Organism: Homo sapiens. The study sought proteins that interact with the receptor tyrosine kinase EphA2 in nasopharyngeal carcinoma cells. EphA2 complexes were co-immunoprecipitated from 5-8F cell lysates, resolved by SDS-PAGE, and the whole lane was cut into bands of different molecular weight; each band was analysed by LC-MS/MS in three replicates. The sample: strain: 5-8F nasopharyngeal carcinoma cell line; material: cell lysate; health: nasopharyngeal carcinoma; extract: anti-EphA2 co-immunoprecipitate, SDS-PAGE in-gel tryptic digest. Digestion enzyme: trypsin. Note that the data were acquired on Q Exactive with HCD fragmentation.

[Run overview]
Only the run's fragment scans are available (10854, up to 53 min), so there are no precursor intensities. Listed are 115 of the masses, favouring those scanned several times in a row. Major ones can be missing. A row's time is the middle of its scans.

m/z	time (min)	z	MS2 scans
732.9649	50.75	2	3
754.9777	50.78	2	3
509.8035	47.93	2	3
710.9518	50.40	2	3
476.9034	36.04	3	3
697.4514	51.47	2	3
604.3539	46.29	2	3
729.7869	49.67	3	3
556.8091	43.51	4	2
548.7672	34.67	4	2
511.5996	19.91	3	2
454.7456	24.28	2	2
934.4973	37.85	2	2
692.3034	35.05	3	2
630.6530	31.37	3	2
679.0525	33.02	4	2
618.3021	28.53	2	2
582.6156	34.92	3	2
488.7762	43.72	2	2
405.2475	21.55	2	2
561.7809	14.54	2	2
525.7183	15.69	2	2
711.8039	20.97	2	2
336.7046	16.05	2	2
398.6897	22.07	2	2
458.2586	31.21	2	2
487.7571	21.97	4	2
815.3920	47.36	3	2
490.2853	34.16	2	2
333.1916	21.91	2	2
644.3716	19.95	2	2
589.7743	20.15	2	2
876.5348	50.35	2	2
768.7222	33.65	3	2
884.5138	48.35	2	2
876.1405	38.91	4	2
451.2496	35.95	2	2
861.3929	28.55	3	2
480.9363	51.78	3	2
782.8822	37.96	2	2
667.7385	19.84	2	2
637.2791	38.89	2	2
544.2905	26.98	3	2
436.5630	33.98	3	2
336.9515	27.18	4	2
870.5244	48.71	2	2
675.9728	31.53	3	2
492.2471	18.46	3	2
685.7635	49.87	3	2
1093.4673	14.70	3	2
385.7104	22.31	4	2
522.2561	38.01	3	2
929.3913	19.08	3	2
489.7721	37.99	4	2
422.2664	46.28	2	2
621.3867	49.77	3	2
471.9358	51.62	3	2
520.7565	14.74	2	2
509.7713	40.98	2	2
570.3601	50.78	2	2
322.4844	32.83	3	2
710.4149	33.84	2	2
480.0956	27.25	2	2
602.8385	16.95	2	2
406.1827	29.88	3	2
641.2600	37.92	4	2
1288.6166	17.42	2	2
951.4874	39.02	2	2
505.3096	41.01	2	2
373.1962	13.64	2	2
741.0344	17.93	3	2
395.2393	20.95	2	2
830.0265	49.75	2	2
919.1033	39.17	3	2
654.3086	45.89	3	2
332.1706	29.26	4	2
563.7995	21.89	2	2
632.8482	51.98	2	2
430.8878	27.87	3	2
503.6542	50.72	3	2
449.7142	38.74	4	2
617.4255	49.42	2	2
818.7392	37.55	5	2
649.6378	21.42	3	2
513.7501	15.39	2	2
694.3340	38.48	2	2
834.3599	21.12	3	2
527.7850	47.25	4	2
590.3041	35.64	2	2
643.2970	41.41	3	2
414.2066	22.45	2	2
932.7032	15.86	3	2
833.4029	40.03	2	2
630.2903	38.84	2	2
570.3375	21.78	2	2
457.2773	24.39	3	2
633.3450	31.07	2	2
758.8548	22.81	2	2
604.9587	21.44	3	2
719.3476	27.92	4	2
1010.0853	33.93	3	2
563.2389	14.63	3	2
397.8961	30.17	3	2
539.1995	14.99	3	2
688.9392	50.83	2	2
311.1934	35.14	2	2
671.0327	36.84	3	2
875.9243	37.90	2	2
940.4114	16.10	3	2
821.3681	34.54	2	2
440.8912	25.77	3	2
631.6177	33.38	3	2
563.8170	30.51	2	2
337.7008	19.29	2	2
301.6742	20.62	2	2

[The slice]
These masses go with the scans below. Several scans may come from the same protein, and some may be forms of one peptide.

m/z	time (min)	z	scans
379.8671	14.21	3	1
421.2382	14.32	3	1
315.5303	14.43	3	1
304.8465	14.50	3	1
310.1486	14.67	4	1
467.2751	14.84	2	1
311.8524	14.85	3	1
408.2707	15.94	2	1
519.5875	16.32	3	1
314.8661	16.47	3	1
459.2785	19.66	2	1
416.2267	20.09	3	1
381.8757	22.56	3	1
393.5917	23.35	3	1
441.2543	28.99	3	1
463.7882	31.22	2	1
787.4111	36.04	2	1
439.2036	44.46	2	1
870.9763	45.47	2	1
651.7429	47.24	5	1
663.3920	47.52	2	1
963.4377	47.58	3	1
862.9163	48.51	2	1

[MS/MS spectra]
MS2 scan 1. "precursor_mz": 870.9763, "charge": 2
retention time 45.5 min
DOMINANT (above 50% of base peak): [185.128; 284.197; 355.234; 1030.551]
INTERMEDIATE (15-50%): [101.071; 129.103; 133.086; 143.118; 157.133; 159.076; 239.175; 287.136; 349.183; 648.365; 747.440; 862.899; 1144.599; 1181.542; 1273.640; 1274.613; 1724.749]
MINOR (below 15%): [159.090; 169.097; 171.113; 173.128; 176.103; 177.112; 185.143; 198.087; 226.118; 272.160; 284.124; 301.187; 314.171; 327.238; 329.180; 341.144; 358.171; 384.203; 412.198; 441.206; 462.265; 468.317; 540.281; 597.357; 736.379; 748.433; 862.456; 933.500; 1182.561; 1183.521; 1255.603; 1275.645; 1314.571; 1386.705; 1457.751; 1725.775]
Peptide candidates:
- AIVAIENPADVSVISSR (confident, 99%)
Protein: Small ribosomal subunit protein uS2 (RPSA, P08865) (or a close relative)
Assignments: 1030.551 = y10+ | 284.197 = b3+ | 355.234 = b4+ | 185.128 = b2+ | 1273.640 = y12+ | 1144.599 = y11+ | 157.133 = a2+ | 747.440 = y7+ | 349.183 = y3+ | 648.365 = y6+ | 143.118 = int VA-CO | 1386.705 = y13+ | 462.265 = y4+ | 468.317 = b5+ | 171.113 = int VA | 1457.751 = y14+ | 327.238 = a4+ | 862.456 = y8+ | 314.171 = int AIE | 933.500 = y9+ | 597.357 = b6+ | 284.124 = int PAD | 169.097 = int PA | 341.144 = int ENP

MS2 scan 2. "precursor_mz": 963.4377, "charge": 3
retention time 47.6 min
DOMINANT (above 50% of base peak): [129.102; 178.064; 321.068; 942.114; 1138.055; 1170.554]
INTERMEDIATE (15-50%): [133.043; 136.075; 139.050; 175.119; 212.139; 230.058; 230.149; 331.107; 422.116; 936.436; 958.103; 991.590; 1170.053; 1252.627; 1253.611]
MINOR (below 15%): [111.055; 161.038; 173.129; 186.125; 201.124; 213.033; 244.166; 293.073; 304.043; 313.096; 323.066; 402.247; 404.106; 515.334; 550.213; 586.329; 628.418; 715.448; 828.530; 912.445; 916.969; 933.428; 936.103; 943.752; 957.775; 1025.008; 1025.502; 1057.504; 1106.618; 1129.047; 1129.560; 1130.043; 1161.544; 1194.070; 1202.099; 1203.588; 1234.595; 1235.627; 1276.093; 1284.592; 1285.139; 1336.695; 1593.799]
Peptide candidates:
- C[Carbamidomethyl]C[Carbamidomethyl]TKPESERM[Oxidation]PC[Carbamidomethyl]TEDYLSLILNR (confident, 99%)
Protein: Albumin (ALB, P02769, Bos taurus), a common contaminant
Assignments: 1138.055 = y19-CH4SO++ | 1170.554 = y19++ iso1 | 942.114 = parent-CH4SO+++ | 321.068 = b2+ | 1170.053 = y19++ | 422.116 = b3+ | 991.590 = y8+ | 958.103 = parent-NH3+++ iso1 | 175.119 = y1+ | 133.043 = a1+ | 136.075 = immonium Y | 715.448 = y6+ | 828.530 = y7+ | 957.775 = parent-NH3+++ | 293.073 = a2+ | 1106.618 = y9+ | 402.247 = y3+ | 1161.544 = y19-NH3++ | 550.213 = b4+ | 1593.799 = y13+ | 515.334 = y4+ | 628.418 = y5+ | 1336.695 = y11+ | 404.106 = b3-H2O+

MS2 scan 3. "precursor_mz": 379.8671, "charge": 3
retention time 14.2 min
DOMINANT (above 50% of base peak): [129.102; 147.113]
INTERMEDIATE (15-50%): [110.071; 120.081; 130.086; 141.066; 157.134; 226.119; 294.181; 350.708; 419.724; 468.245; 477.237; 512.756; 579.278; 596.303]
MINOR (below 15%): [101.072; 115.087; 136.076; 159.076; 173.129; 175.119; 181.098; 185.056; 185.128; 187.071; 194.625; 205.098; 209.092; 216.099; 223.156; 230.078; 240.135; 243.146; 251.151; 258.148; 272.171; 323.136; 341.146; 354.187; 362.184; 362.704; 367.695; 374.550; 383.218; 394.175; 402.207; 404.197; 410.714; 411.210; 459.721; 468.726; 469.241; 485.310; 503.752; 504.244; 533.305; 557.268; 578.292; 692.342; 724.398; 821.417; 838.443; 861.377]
Peptide candidates:
- IADNKQSSFK (confident, 99%)
Protein: Inter-alpha-trypsin inhibitor heavy chain H1 (ITIH1, P19827)
Assignments: 129.102 = y1-H2O+ | 147.113 = y1+ | 419.724 = y7++ | 512.756 = y9++ | 130.086 = y1-NH3+ | 120.081 = immonium F | 468.245 = y4+ | 157.134 = a2+ | 477.237 = y8++ | 596.303 = y5+ | 579.278 = y5-NH3+ | 294.181 = y2+ | 411.210 = y7-NH3++ | 724.398 = y6+ | 504.244 = y9-NH3++ | 187.071 = int AD | 468.726 = y8-NH3++ | 185.128 = b2+ | 159.076 = int AD-CO | 578.292 = y5-H2O+ | 838.443 = y7+ | 362.704 = y6++ | 243.146 = int NK | 821.417 = y7-NH3+ | 503.752 = y9-H2O++ | 230.078 = int DN | 101.072 = immonium Q | 216.099 = int QS | 354.187 = y6-NH3++ | 410.714 = y7-H2O++

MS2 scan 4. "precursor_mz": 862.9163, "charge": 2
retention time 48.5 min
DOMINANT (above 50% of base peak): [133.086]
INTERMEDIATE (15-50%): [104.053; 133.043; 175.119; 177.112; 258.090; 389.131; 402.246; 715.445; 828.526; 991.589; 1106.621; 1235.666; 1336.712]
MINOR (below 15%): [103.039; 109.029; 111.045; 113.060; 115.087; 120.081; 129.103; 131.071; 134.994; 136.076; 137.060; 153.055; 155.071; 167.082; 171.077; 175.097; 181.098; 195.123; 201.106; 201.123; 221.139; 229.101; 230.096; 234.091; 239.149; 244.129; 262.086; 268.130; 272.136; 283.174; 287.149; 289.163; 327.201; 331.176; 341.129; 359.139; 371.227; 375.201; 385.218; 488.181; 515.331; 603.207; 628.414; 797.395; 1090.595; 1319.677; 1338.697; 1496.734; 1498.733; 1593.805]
Compared with scan 2, the neutral mass is about 1163.47 Da lighter. Shared peaks include scan 2's y4+, y5+, y6+, y7+, y8+, y9+, y11+ and y13+.
Peptide candidates:
- MPC[Carbamidomethyl]TEDYLSLILNR (confident, 99%)
Protein: Albumin (ALB, P02769, Bos taurus), a common contaminant
Assignments: 715.445 = y6+ | 1336.712 = y11+ | 991.589 = y8+ | 104.053 = immonium M | 258.090 = int PC[Carbamidomethyl] | 1106.621 = y9+ | 175.119 = y1+ | 1235.666 = y10+ | 828.526 = y7+ | 402.246 = y3+ | 133.043 = immonium C(cam) | 389.131 = b3+ | 1496.734 = y12+ | 201.106 = a2+ | 230.096 = int PC[Carbamidomethyl]-CO | 797.395 = y13++ | 515.331 = y4+ | 628.414 = y5+ | 289.163 = y2+ | 603.207 = int PC[Carbamidomethyl]TED | 488.181 = int PC[Carbamidomethyl]TE | 359.139 = int PC[Carbamidomethyl]T | 262.086 = int C[Carbamidomethyl]T | 272.136 = y2-NH3+ | 229.101 = b2+ | 341.129 = int PC[Carbamidomethyl]T-H2O | 136.076 = immonium Y | 1593.805 = y13+ | 385.218 = y3-NH3+ | 234.091 = int C[Carbamidomethyl]T-CO | 201.123 = int LS | 1319.677 = y11-NH3+

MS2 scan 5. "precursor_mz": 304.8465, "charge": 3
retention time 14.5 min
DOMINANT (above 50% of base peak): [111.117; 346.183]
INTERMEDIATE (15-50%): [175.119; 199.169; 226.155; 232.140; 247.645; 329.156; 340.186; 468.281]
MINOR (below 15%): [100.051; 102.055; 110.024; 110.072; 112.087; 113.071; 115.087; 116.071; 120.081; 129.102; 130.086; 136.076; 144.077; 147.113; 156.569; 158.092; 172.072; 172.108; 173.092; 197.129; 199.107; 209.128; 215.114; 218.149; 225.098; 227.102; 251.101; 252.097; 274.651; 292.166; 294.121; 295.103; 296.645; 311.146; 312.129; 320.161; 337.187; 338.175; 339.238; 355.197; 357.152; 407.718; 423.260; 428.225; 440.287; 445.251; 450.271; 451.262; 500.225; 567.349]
Peptide candidates:
- KPELVNGR (confident, 99%)
Protein: C4b-binding protein alpha chain (C4BPA, P04003)
Assignments: 346.183 = y3+ | 468.281 = b4+ | 175.119 = y1+ | 226.155 = b2+ | 340.186 = int PEL | 232.140 = y2+ | 329.156 = y3-NH3+ | 337.187 = b3-H2O+ | 227.102 = int PE | 355.197 = b3+ | 158.092 = y1-NH3+ | 450.271 = b4-H2O+ | 112.087 = immonium R-NH3 | 440.287 = a4+ | 209.128 = b2-NH3+ | 215.114 = y2-NH3+ | 445.251 = y4+ | 144.077 = int NG-CO | 428.225 = y4-NH3+ | 567.349 = b5+ | 172.072 = int NG | 199.107 = int PE-CO | 102.055 = immonium E

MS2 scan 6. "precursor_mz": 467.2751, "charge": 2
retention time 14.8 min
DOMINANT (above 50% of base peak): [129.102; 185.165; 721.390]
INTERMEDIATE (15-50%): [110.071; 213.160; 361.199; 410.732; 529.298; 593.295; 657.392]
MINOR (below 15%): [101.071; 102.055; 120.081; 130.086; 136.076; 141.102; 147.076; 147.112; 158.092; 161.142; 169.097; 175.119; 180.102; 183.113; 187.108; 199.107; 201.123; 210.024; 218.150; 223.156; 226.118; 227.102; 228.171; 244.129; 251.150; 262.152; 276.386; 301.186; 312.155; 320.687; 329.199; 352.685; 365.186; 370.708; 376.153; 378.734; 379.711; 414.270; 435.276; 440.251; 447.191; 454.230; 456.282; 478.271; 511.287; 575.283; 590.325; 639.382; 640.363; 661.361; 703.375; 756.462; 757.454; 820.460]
Peptide candidates:
- IVKDIM[Oxidation]AK (probable, 95%)
Protein: Phosphoglycerate kinase 2 (PGK2, P07205)
Assignments: 185.165 = a2+ | 129.102 = y1-H2O+ | 721.390 = y6+ | 657.392 = y6-CH4SO+ | 593.295 = y5+ | 361.199 = y6++ | 529.298 = y5-CH4SO+ | 410.732 = y7++ | 213.160 = b2+ | 820.460 = y7+ | 147.112 = y1+ | 352.685 = y6-NH3++ | 756.462 = y7-CH4SO+ | 478.271 = y4+ | 218.150 = y2+ | 130.086 = y1-NH3+ | 365.186 = y3+ | 414.270 = y4-CH4SO+ | 435.276 = parent-CH4SO++ | 301.186 = y3-CH4SO+ | 244.129 = int KD | 575.283 = y5-H2O+ | 228.171 = int VK | 378.734 = y7-CH4SO++ | 201.123 = y2-NH3+ | 703.375 = y6-H2O+ | 456.282 = b4+ | 329.199 = y6-CH4SO++ | 376.153 = int DIM[Oxidation] | 447.191 = int DIM[Oxidation]A

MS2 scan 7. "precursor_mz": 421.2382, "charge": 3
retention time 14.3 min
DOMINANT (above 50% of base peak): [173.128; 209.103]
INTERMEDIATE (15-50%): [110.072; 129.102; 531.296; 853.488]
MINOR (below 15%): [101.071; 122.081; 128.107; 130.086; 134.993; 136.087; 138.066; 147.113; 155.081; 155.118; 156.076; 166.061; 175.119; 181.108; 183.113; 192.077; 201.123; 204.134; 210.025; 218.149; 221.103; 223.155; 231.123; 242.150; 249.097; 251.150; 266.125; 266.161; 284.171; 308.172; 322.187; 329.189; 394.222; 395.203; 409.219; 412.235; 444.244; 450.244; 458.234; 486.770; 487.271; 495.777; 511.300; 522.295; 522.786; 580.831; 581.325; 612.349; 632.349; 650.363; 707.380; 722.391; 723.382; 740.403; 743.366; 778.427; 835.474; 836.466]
Peptide candidates:
- TVAHLQTVQHK (confident, 99%)
Protein: Long-chain specific acyl-CoA dehydrogenase, mitochondrial (ACADL, P28330)
Assignments: 173.128 = a2+ | 209.103 = int AH | 110.072 = immonium H | 129.102 = y1-H2O+ | 853.488 = y7+ | 531.296 = y9++ | 322.187 = int AHL | 284.171 = y2+ | 101.071 = immonium Q | 181.108 = int AH-CO | 147.113 = y1+ | 201.123 = b2+ | 266.161 = y2-H2O+ | 495.777 = y8++ | 130.086 = y1-NH3+ | 308.172 = int VAH | 740.403 = y6+ | 612.349 = y5+ | 723.382 = y6-NH3+ | 394.222 = y3-H2O+ | 251.150 = int HL | 223.155 = int HL-CO | 522.786 = y9-NH3++ | 395.203 = y3-NH3+ | 580.831 = y10++ | 409.219 = b4+ | 650.363 = b6+ | 722.391 = y6-H2O+ | 511.300 = y4+ | 632.349 = b6-H2O+ | 450.244 = int AHLQ | 486.770 = y8-H2O++ | 835.474 = y7-H2O+ | 266.125 = int QH | 836.466 = y7-NH3+ | 242.150 = int LQ | 183.113 = b2-H2O+

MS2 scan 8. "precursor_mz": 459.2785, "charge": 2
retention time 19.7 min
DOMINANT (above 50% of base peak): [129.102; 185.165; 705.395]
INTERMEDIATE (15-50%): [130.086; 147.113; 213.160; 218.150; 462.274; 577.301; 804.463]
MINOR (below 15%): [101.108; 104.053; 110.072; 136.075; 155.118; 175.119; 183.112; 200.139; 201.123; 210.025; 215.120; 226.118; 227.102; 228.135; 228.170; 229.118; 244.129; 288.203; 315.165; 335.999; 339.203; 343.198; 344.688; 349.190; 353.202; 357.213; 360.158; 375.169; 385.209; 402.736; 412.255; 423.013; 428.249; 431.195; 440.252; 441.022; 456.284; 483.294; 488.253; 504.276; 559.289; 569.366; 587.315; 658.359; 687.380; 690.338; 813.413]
Relative to scan 6, the neutral mass is about 15.99 Da lighter. The peaks in common include that scan's b2+, b4+, y1+ and y2+. Moved by the same mass, divided by the ion's charge: that scan's y3+ to 349.190, y4+ to 462.274, y5+ to 577.301, y6+ to 705.395, y6++ to 353.202.
Peptide candidates:
- IVKDIMAK (confident, 99%)
Protein: Phosphoglycerate kinase 2 (PGK2, P07205)
Assignments: 185.165 = a2+ | 705.395 = y6+ | 129.102 = y1-H2O+ | 577.301 = y5+ | 804.463 = y7+ | 147.113 = y1+ | 213.160 = b2+ | 218.150 = y2+ | 130.086 = y1-NH3+ | 462.274 = y4+ | 402.736 = y7++ | 353.202 = y6++ | 349.190 = y3+ | 200.139 = y2-H2O+ | 559.289 = y5-H2O+ | 344.688 = y6-NH3++ | 488.253 = int KDIM | 244.129 = int KD | 360.158 = int DIM | 229.118 = int DI | 357.213 = int KDI | 687.380 = y6-H2O+ | 201.123 = y2-NH3+ | 456.284 = b4+ | 431.195 = int DIMA | 228.170 = int VK | 104.053 = immonium M | 343.198 = int VKD | 101.108 = immonium K | 569.366 = b5+

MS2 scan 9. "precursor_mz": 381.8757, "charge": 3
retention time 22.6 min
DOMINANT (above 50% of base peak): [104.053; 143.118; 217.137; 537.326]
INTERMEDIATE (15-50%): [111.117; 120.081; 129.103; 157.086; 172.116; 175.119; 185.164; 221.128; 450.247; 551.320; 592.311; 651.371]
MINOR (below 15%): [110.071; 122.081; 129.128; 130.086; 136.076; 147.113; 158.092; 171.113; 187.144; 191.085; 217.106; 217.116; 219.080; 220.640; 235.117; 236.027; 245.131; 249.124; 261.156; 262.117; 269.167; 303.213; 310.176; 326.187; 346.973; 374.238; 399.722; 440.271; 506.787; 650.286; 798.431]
Peptide candidates:
- MLTFNPHKR (confident, 99%)
Protein: Mitogen-activated protein kinase 1 (MAPK1, P28482) (or a close relative)
Assignments: 217.137 = a2+ | 537.326 = y4+ | 104.053 = immonium M | 221.128 = int TF-CO | 120.081 = immonium F | 175.119 = y1+ | 651.371 = y5+ | 450.247 = y7++ | 798.431 = y6+ | 110.071 = immonium H | 269.167 = y4++ | 249.124 = int TF | 440.271 = y3+ | 506.787 = y8++ | 399.722 = y6++ | 303.213 = y2+ | 245.131 = b2+ | 220.640 = y3++ | 262.117 = int FN | 326.187 = y5++ | 235.117 = int PH | 158.092 = y1-NH3+

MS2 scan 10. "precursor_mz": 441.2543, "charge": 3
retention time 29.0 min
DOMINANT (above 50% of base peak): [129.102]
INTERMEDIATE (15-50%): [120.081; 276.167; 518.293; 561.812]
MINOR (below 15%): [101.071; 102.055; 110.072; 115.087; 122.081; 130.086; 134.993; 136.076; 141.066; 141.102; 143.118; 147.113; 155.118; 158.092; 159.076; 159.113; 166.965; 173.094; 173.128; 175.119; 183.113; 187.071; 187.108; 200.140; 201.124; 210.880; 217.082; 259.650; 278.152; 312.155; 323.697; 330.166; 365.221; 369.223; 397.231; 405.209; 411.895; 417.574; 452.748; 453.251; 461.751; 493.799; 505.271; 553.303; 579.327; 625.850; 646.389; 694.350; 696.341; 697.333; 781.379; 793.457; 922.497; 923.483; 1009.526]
Peptide candidates:
- AKLSEFKLETR (confident, 99%)
Protein: 3'-5' exoribonuclease 1 (ERI1, Q8IV48)
Assignments: 518.293 = y4+ | 276.167 = y2+ | 561.812 = y9++ | 120.081 = immonium F | 505.271 = y8++ | 646.389 = y5+ | 405.209 = y3+ | 200.140 = b2+ | 175.119 = y1+ | 173.128 = int LS-CO | 793.457 = y6+ | 397.231 = y6++ | 201.124 = int LS | 217.082 = int SE | 183.113 = b2-NH3+ | 102.055 = immonium E | 312.155 = int LSE-H2O | 323.697 = y5++ | 417.574 = y10+++ | 452.748 = y7-H2O++ | 922.497 = y7+ | 1009.526 = y8+ | 158.092 = y1-NH3+ | 553.303 = y9-NH3++ | 461.751 = y7++ | 330.166 = int LSE | 259.650 = y4++

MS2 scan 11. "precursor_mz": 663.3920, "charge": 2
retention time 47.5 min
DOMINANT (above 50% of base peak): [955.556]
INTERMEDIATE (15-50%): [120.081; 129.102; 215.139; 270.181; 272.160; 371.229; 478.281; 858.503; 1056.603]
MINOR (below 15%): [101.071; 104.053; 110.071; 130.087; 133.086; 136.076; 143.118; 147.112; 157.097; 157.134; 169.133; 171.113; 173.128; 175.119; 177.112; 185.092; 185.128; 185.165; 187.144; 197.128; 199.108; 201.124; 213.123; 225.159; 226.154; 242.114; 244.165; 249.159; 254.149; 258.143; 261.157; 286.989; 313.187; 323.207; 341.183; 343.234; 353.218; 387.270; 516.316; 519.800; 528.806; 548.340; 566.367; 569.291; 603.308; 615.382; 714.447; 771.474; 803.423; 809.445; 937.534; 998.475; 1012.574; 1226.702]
Peptide candidates: no peptide assigned

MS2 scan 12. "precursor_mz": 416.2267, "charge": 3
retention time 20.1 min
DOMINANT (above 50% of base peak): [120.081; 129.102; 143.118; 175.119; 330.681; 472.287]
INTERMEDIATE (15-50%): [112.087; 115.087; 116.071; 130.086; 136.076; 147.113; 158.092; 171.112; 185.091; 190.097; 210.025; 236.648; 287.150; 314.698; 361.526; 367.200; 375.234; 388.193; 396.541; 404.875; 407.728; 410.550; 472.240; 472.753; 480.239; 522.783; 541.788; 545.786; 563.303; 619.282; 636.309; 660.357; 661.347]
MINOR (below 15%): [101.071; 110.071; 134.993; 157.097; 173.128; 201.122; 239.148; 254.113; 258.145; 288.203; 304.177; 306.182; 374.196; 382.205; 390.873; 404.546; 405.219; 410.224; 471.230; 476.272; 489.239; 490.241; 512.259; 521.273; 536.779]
Peptide candidates:
- FREGERPSLR (confident, 99%)
Protein: Eukaryotic translation initiation factor 3 subunit M (EIF3M, Q7L2H7)
Assignments: 120.081 = immonium F | 472.287 = y4+ | 175.119 = y1+ | 410.550 = parent-NH3+++ | 388.193 = b6++ | 407.728 = y7++ | 112.087 = immonium R-NH3 | 236.648 = y4++ | 287.150 = b2-NH3+ | 619.282 = b5+ | 158.092 = y1-NH3+ | 314.698 = y5++ | 541.788 = y9-NH3++ | 480.239 = b8++ | 185.091 = int PS | 375.234 = y3+ | 304.177 = b2+ | 536.779 = b9++ | 173.128 = int SL-CO | 410.224 = parent-H2O+++ | 157.097 = int PS-CO | 306.182 = y5-NH3++ | 490.241 = b4+ | 201.122 = int SL | 288.203 = y2+ | 471.230 = b8-H2O++

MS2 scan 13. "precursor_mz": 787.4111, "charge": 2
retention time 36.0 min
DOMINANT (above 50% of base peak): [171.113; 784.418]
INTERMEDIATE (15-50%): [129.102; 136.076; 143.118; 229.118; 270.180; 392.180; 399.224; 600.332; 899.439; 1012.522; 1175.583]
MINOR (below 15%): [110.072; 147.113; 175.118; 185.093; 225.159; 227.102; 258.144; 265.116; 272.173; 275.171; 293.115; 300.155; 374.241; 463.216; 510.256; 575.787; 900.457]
Peptide candidates:
- VAVEYLDPSPEVQK (confident, 99%)
Protein: Mitotic checkpoint protein BUB3 (BUB3, O43684)
Assignments: 784.418 = y7+ | 171.113 = b2+ | 136.076 = immonium Y | 600.332 = y5+ | 229.118 = int VE | 392.180 = int VEY | 899.439 = y8+ | 143.118 = a2+ | 270.180 = b3+ | 1012.522 = y9+ | 399.224 = b4+ | 1175.583 = y10+ | 129.102 = y1-H2O+ | 374.241 = y3+ | 147.113 = y1+ | 300.155 = int AVE | 510.256 = int PSPEV | 227.102 = int PE | 185.093 = int PS | 275.171 = y2+ | 463.216 = int AVEY | 258.144 = y2-NH3+

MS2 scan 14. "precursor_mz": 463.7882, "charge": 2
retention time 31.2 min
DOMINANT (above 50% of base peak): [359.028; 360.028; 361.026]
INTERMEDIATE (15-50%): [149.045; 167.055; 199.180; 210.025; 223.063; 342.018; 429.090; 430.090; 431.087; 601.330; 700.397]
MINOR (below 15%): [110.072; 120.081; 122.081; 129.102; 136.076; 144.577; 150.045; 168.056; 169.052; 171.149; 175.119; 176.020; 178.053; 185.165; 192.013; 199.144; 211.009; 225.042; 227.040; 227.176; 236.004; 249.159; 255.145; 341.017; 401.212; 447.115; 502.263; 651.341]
Peptide candidates: no confident match

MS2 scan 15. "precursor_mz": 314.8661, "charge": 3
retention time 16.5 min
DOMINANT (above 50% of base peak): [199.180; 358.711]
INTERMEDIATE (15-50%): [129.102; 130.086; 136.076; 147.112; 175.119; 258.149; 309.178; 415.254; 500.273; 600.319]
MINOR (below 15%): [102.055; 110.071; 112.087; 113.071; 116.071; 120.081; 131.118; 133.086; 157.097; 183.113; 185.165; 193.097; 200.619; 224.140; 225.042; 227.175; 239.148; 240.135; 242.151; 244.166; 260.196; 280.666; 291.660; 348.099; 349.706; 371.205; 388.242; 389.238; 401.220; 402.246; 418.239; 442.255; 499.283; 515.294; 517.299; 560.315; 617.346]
Peptide candidates:
- LIVGTAGRR (confident, 98%)
Protein: Mitotic checkpoint protein BUB3 (BUB3, O43684)
Assignments: 358.711 = y7++ | 199.180 = a2+ | 129.102 = int VG-CO | 175.119 = y1+ | 309.178 = y6++ | 415.254 = y8++ | 600.319 = y6-NH3+ | 157.097 = int VG | 349.706 = y7-H2O++ | 112.087 = immonium R-NH3 | 227.175 = b2+ | 617.346 = y6+ | 280.666 = y5++ | 388.242 = y3+ | 442.255 = y4-NH3+

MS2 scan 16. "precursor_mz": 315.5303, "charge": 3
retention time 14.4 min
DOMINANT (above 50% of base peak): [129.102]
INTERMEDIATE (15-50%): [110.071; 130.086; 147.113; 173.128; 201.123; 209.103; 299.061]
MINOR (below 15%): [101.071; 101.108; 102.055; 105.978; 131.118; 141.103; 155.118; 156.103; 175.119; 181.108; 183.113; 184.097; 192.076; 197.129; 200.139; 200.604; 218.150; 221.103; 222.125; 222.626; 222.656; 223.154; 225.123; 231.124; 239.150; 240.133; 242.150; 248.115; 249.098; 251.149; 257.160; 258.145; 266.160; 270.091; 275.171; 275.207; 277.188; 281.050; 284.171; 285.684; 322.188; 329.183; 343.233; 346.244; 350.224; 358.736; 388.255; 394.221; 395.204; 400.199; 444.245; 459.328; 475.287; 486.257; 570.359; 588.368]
Peptide candidates:
- DIKEIAKK (probable, 95%)
Protein: Adenosine kinase (ADK, P55263)
Assignments: 129.102 = y1-H2O+ | 201.123 = a2+ | 147.113 = y1+ | 130.086 = y1-NH3+ | 358.736 = y6++ | 346.244 = y3+ | 277.188 = y7+++ | 588.368 = y5+ | 275.207 = y2+ | 486.257 = b4+ | 350.224 = y6-NH3++ | 285.684 = y5-H2O++ | 102.055 = immonium E | 101.108 = immonium K | 570.359 = y5-H2O+ | 459.328 = y4+

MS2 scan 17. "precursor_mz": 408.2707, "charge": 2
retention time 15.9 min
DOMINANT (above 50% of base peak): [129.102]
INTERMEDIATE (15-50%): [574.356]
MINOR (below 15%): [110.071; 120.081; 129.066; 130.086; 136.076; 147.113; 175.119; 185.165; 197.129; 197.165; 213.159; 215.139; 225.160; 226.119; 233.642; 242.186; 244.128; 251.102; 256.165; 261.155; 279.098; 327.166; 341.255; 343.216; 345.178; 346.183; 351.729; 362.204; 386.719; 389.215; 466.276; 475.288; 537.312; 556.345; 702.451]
Peptide candidates:
- LKVLTNK (confident, 99%)
Protein: Glutaredoxin-3 (GLRX3, O76003)
Assignments: 129.102 = y1-H2O+ | 574.356 = y5+ | 362.204 = y3+ | 475.288 = y4+ | 261.155 = y2+ | 147.113 = y1+ | 242.186 = b2+ | 351.729 = y6++ | 130.086 = y1-NH3+ | 702.451 = y6+ | 213.159 = int VL | 341.255 = b3+ | 343.216 = y6-NH3++ | 244.128 = y2-NH3+ | 185.165 = int VL-CO | 345.178 = y3-NH3+ | 215.139 = int LT | 556.345 = y5-H2O+ | 225.160 = b2-NH3+ | 197.129 = int LT-H2O

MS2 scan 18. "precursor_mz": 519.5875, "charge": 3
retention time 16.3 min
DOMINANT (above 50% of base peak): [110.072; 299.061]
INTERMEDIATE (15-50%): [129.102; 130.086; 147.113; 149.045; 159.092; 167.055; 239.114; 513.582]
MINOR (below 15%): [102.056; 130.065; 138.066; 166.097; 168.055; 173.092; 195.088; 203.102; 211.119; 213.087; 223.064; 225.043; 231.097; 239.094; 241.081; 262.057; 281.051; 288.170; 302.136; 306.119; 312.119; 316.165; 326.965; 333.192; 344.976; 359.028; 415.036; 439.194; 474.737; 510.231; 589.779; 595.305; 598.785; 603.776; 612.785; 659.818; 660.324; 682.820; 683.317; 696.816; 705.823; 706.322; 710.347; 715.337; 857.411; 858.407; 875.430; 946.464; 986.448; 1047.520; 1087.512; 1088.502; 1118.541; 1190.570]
Peptide candidates: no confident match

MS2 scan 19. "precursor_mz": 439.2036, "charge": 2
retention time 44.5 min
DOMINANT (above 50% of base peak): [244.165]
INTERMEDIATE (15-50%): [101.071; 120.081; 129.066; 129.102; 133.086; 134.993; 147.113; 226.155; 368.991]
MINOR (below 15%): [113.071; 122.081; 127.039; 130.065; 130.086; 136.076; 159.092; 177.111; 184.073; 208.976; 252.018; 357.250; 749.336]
Peptide candidates: unassigned

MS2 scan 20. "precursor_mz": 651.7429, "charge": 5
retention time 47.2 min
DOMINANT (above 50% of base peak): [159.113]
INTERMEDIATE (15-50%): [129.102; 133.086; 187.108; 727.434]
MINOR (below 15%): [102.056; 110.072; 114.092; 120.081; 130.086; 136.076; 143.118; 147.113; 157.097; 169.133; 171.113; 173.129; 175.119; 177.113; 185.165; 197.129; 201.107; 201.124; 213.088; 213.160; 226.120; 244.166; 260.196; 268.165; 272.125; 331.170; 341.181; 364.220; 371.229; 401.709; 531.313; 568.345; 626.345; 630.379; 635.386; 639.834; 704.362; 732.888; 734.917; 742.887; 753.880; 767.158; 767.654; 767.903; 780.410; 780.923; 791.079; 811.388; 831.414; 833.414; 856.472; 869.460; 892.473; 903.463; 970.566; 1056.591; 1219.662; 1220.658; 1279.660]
Peptide candidates:
- IQAPSADLEVQAGQVDLKLPEGHMPE[Methyl]VAGLK (possible, 40%)
Protein: Protein AHNAK2 (AHNAK2, Q8IVF2), if the peptide is right
Assignments: 159.113 = y3++ | 129.102 = y1-H2O+ | 727.434 = y7+ | 147.113 = y1+ | 260.196 = y2+ | 639.834 = y12++ | 102.056 = immonium E | 130.086 = y1-NH3+ | 364.220 = y7++ | 110.072 = immonium H | 371.229 = y4-NH3+ | 630.379 = y6+ | 244.166 = y5++

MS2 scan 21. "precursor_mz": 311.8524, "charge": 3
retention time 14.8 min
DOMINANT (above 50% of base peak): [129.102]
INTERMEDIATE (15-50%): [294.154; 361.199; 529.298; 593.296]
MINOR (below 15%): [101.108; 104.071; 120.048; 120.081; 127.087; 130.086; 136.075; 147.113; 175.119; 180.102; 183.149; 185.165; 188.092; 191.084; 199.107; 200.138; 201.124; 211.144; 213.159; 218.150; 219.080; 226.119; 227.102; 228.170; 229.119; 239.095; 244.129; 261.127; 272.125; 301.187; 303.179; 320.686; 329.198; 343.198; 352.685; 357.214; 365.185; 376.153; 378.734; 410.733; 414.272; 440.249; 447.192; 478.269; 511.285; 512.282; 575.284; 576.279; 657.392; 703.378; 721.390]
Same neutral mass as scan 6, at another charge and at about the same time. Recurring here: that scan's y1+, y2+, y3+, y4+, y5+, y6+, y6++ and y7++.
Peptide candidates:
- IVKDIM[Oxidation]AK (confident, 98%)
Protein: Phosphoglycerate kinase 2 (PGK2, P07205)
Assignments: 129.102 = y1-H2O+ | 593.296 = y5+ | 529.298 = y5-CH4SO+ | 361.199 = y6++ | 352.685 = y6-NH3++ | 185.165 = a2+ | 147.113 = y1+ | 218.150 = y2+ | 410.733 = y7++ | 721.390 = y6+ | 478.269 = y4+ | 130.086 = y1-NH3+ | 657.392 = y6-CH4SO+ | 301.187 = y3-CH4SO+ | 329.198 = y6-CH4SO++ | 365.185 = y3+ | 378.734 = y7-CH4SO++ | 376.153 = int DIM[Oxidation] | 414.272 = y4-CH4SO+ | 201.124 = y2-NH3+ | 575.284 = y5-H2O+ | 343.198 = int VKD | 213.159 = b2+ | 200.138 = y2-H2O+ | 101.108 = immonium K | 447.192 = int DIM[Oxidation]A | 357.214 = int KDI | 703.378 = y6-H2O+

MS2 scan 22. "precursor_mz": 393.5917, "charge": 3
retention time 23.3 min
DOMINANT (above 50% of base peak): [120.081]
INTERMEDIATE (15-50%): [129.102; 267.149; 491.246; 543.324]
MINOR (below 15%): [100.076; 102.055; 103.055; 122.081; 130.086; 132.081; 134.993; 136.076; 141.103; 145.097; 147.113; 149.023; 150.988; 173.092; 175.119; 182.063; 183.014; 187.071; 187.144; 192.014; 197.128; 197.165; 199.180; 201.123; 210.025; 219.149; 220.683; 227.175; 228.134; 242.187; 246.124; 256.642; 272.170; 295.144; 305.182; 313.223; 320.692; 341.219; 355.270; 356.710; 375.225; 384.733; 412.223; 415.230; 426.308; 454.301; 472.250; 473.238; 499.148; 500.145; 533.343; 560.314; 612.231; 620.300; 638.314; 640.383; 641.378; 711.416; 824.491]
Peptide candidates:
- IKIIAPPE[Methyl]RK (likely, 70%)
- IKIIAPPER[Methyl]K (unlikely, 15%)
Protein: Actin, cytoplasmic 2 (ACTG1, P63261) (or a close relative)
Assignments (top candidate): 129.102 = y1-H2O+ | 543.324 = y4+ | 147.113 = y1+ | 320.692 = y5++ | 640.383 = y5+ | 711.416 = y6+ | 130.086 = y1-NH3+ | 824.491 = y7+ | 272.170 = y4++ | 242.187 = b2+ | 533.343 = y9++ | 355.270 = b3+

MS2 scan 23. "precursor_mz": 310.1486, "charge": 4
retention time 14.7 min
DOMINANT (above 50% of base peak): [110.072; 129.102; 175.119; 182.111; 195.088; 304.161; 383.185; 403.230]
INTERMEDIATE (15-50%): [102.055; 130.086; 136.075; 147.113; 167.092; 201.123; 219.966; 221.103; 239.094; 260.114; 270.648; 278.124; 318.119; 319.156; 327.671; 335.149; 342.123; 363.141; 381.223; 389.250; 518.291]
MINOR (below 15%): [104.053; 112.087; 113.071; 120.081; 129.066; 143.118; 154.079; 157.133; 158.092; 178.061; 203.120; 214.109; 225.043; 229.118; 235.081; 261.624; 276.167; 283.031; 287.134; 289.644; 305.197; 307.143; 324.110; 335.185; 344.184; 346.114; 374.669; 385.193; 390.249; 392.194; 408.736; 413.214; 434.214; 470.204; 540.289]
Peptide candidates:
- GHM[Oxidation]LENHVER (confident, 99%)
Protein: Inter-alpha-trypsin inhibitor heavy chain H1 (ITIH1, P19827)
Assignments: 175.119 = y1+ | 110.072 = immonium H | 195.088 = b2+ | 383.185 = y6-H2O++ | 304.161 = y2+ | 403.230 = y3+ | 270.648 = y4++ | 102.055 = immonium E | 201.123 = int VE-CO | 342.123 = b3+ | 327.671 = y5++ | 319.156 = y5-NH3++ | 167.092 = a2+ | 278.124 = b3-CH4SO+ | 112.087 = immonium R-NH3 | 540.289 = y4+ | 104.053 = immonium M | 158.092 = y1-NH3+ | 287.134 = y2-NH3+ | 324.110 = b3-H2O+ | 229.118 = int VE | 392.194 = y6++

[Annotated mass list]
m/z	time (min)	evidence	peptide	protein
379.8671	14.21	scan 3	IADNKQSSFK	ITIH1
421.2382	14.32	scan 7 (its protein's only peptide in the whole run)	TVAHLQTVQHK	ACADL (rests on one peptide)
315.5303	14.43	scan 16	DIKEIAKK	ADK
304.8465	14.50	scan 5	KPELVNGR	C4BPA
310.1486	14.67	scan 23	GHM[Oxidation]LENHVER	ITIH1
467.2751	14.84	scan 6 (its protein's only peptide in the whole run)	IVKDIM[Oxidation]AK	PGK2 (rests on one peptide)
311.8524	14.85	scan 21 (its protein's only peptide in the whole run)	IVKDIM[Oxidation]AK	PGK2 (rests on one peptide)
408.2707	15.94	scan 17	LKVLTNK	GLRX3
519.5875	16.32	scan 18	no label	-
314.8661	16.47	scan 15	LIVGTAGRR	BUB3
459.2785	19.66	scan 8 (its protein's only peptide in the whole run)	IVKDIMAK	PGK2 (rests on one peptide)
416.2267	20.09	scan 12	FREGERPSLR	EIF3M
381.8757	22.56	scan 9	MLTFNPHKR	MAPK1 (or a close relative)
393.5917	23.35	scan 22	IKIIAPPE[Methyl]RK (site uncertain)	ACTG1 (or a close relative)
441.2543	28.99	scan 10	AKLSEFKLETR	ERI1
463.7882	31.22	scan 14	no label	-
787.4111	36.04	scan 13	VAVEYLDPSPEVQK	BUB3
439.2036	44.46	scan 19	no label	-
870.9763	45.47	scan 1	AIVAIENPADVSVISSR	RPSA (or a close relative)
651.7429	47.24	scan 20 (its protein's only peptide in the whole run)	IQAPSADLEVQAGQVDLKLPEGHMPE[Methyl]VAGLK (only a guess)	AHNAK2, if the peptide is right (rests on one peptide)
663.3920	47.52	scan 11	no label	-
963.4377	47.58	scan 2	C[Carbamidomethyl]C[Carbamidomethyl]TKPESERM[Oxidation]PC[Carbamidomethyl]TEDYLSLILNR	ALB of Bos taurus, a contaminant
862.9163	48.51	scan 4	MPC[Carbamidomethyl]TEDYLSLILNR	ALB of Bos taurus, a contaminant

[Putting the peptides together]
- Scans 2 and 4: 2 peptides of Albumin (ALB, P02769, Bos taurus), a common contaminant. These scans cover residues 460-482 of its 607 residues.
- Scans 3 and 23: 2 peptides of Inter-alpha-trypsin inhibitor heavy chain H1 (ITIH1, P19827). These scans cover residues 515-524 and 555-564 of its 911 residues.
- Scans 13 and 15: 2 peptides of Mitotic checkpoint protein BUB3 (BUB3, O43684). These scans cover residues 150-158 and 203-216 of its 328 residues.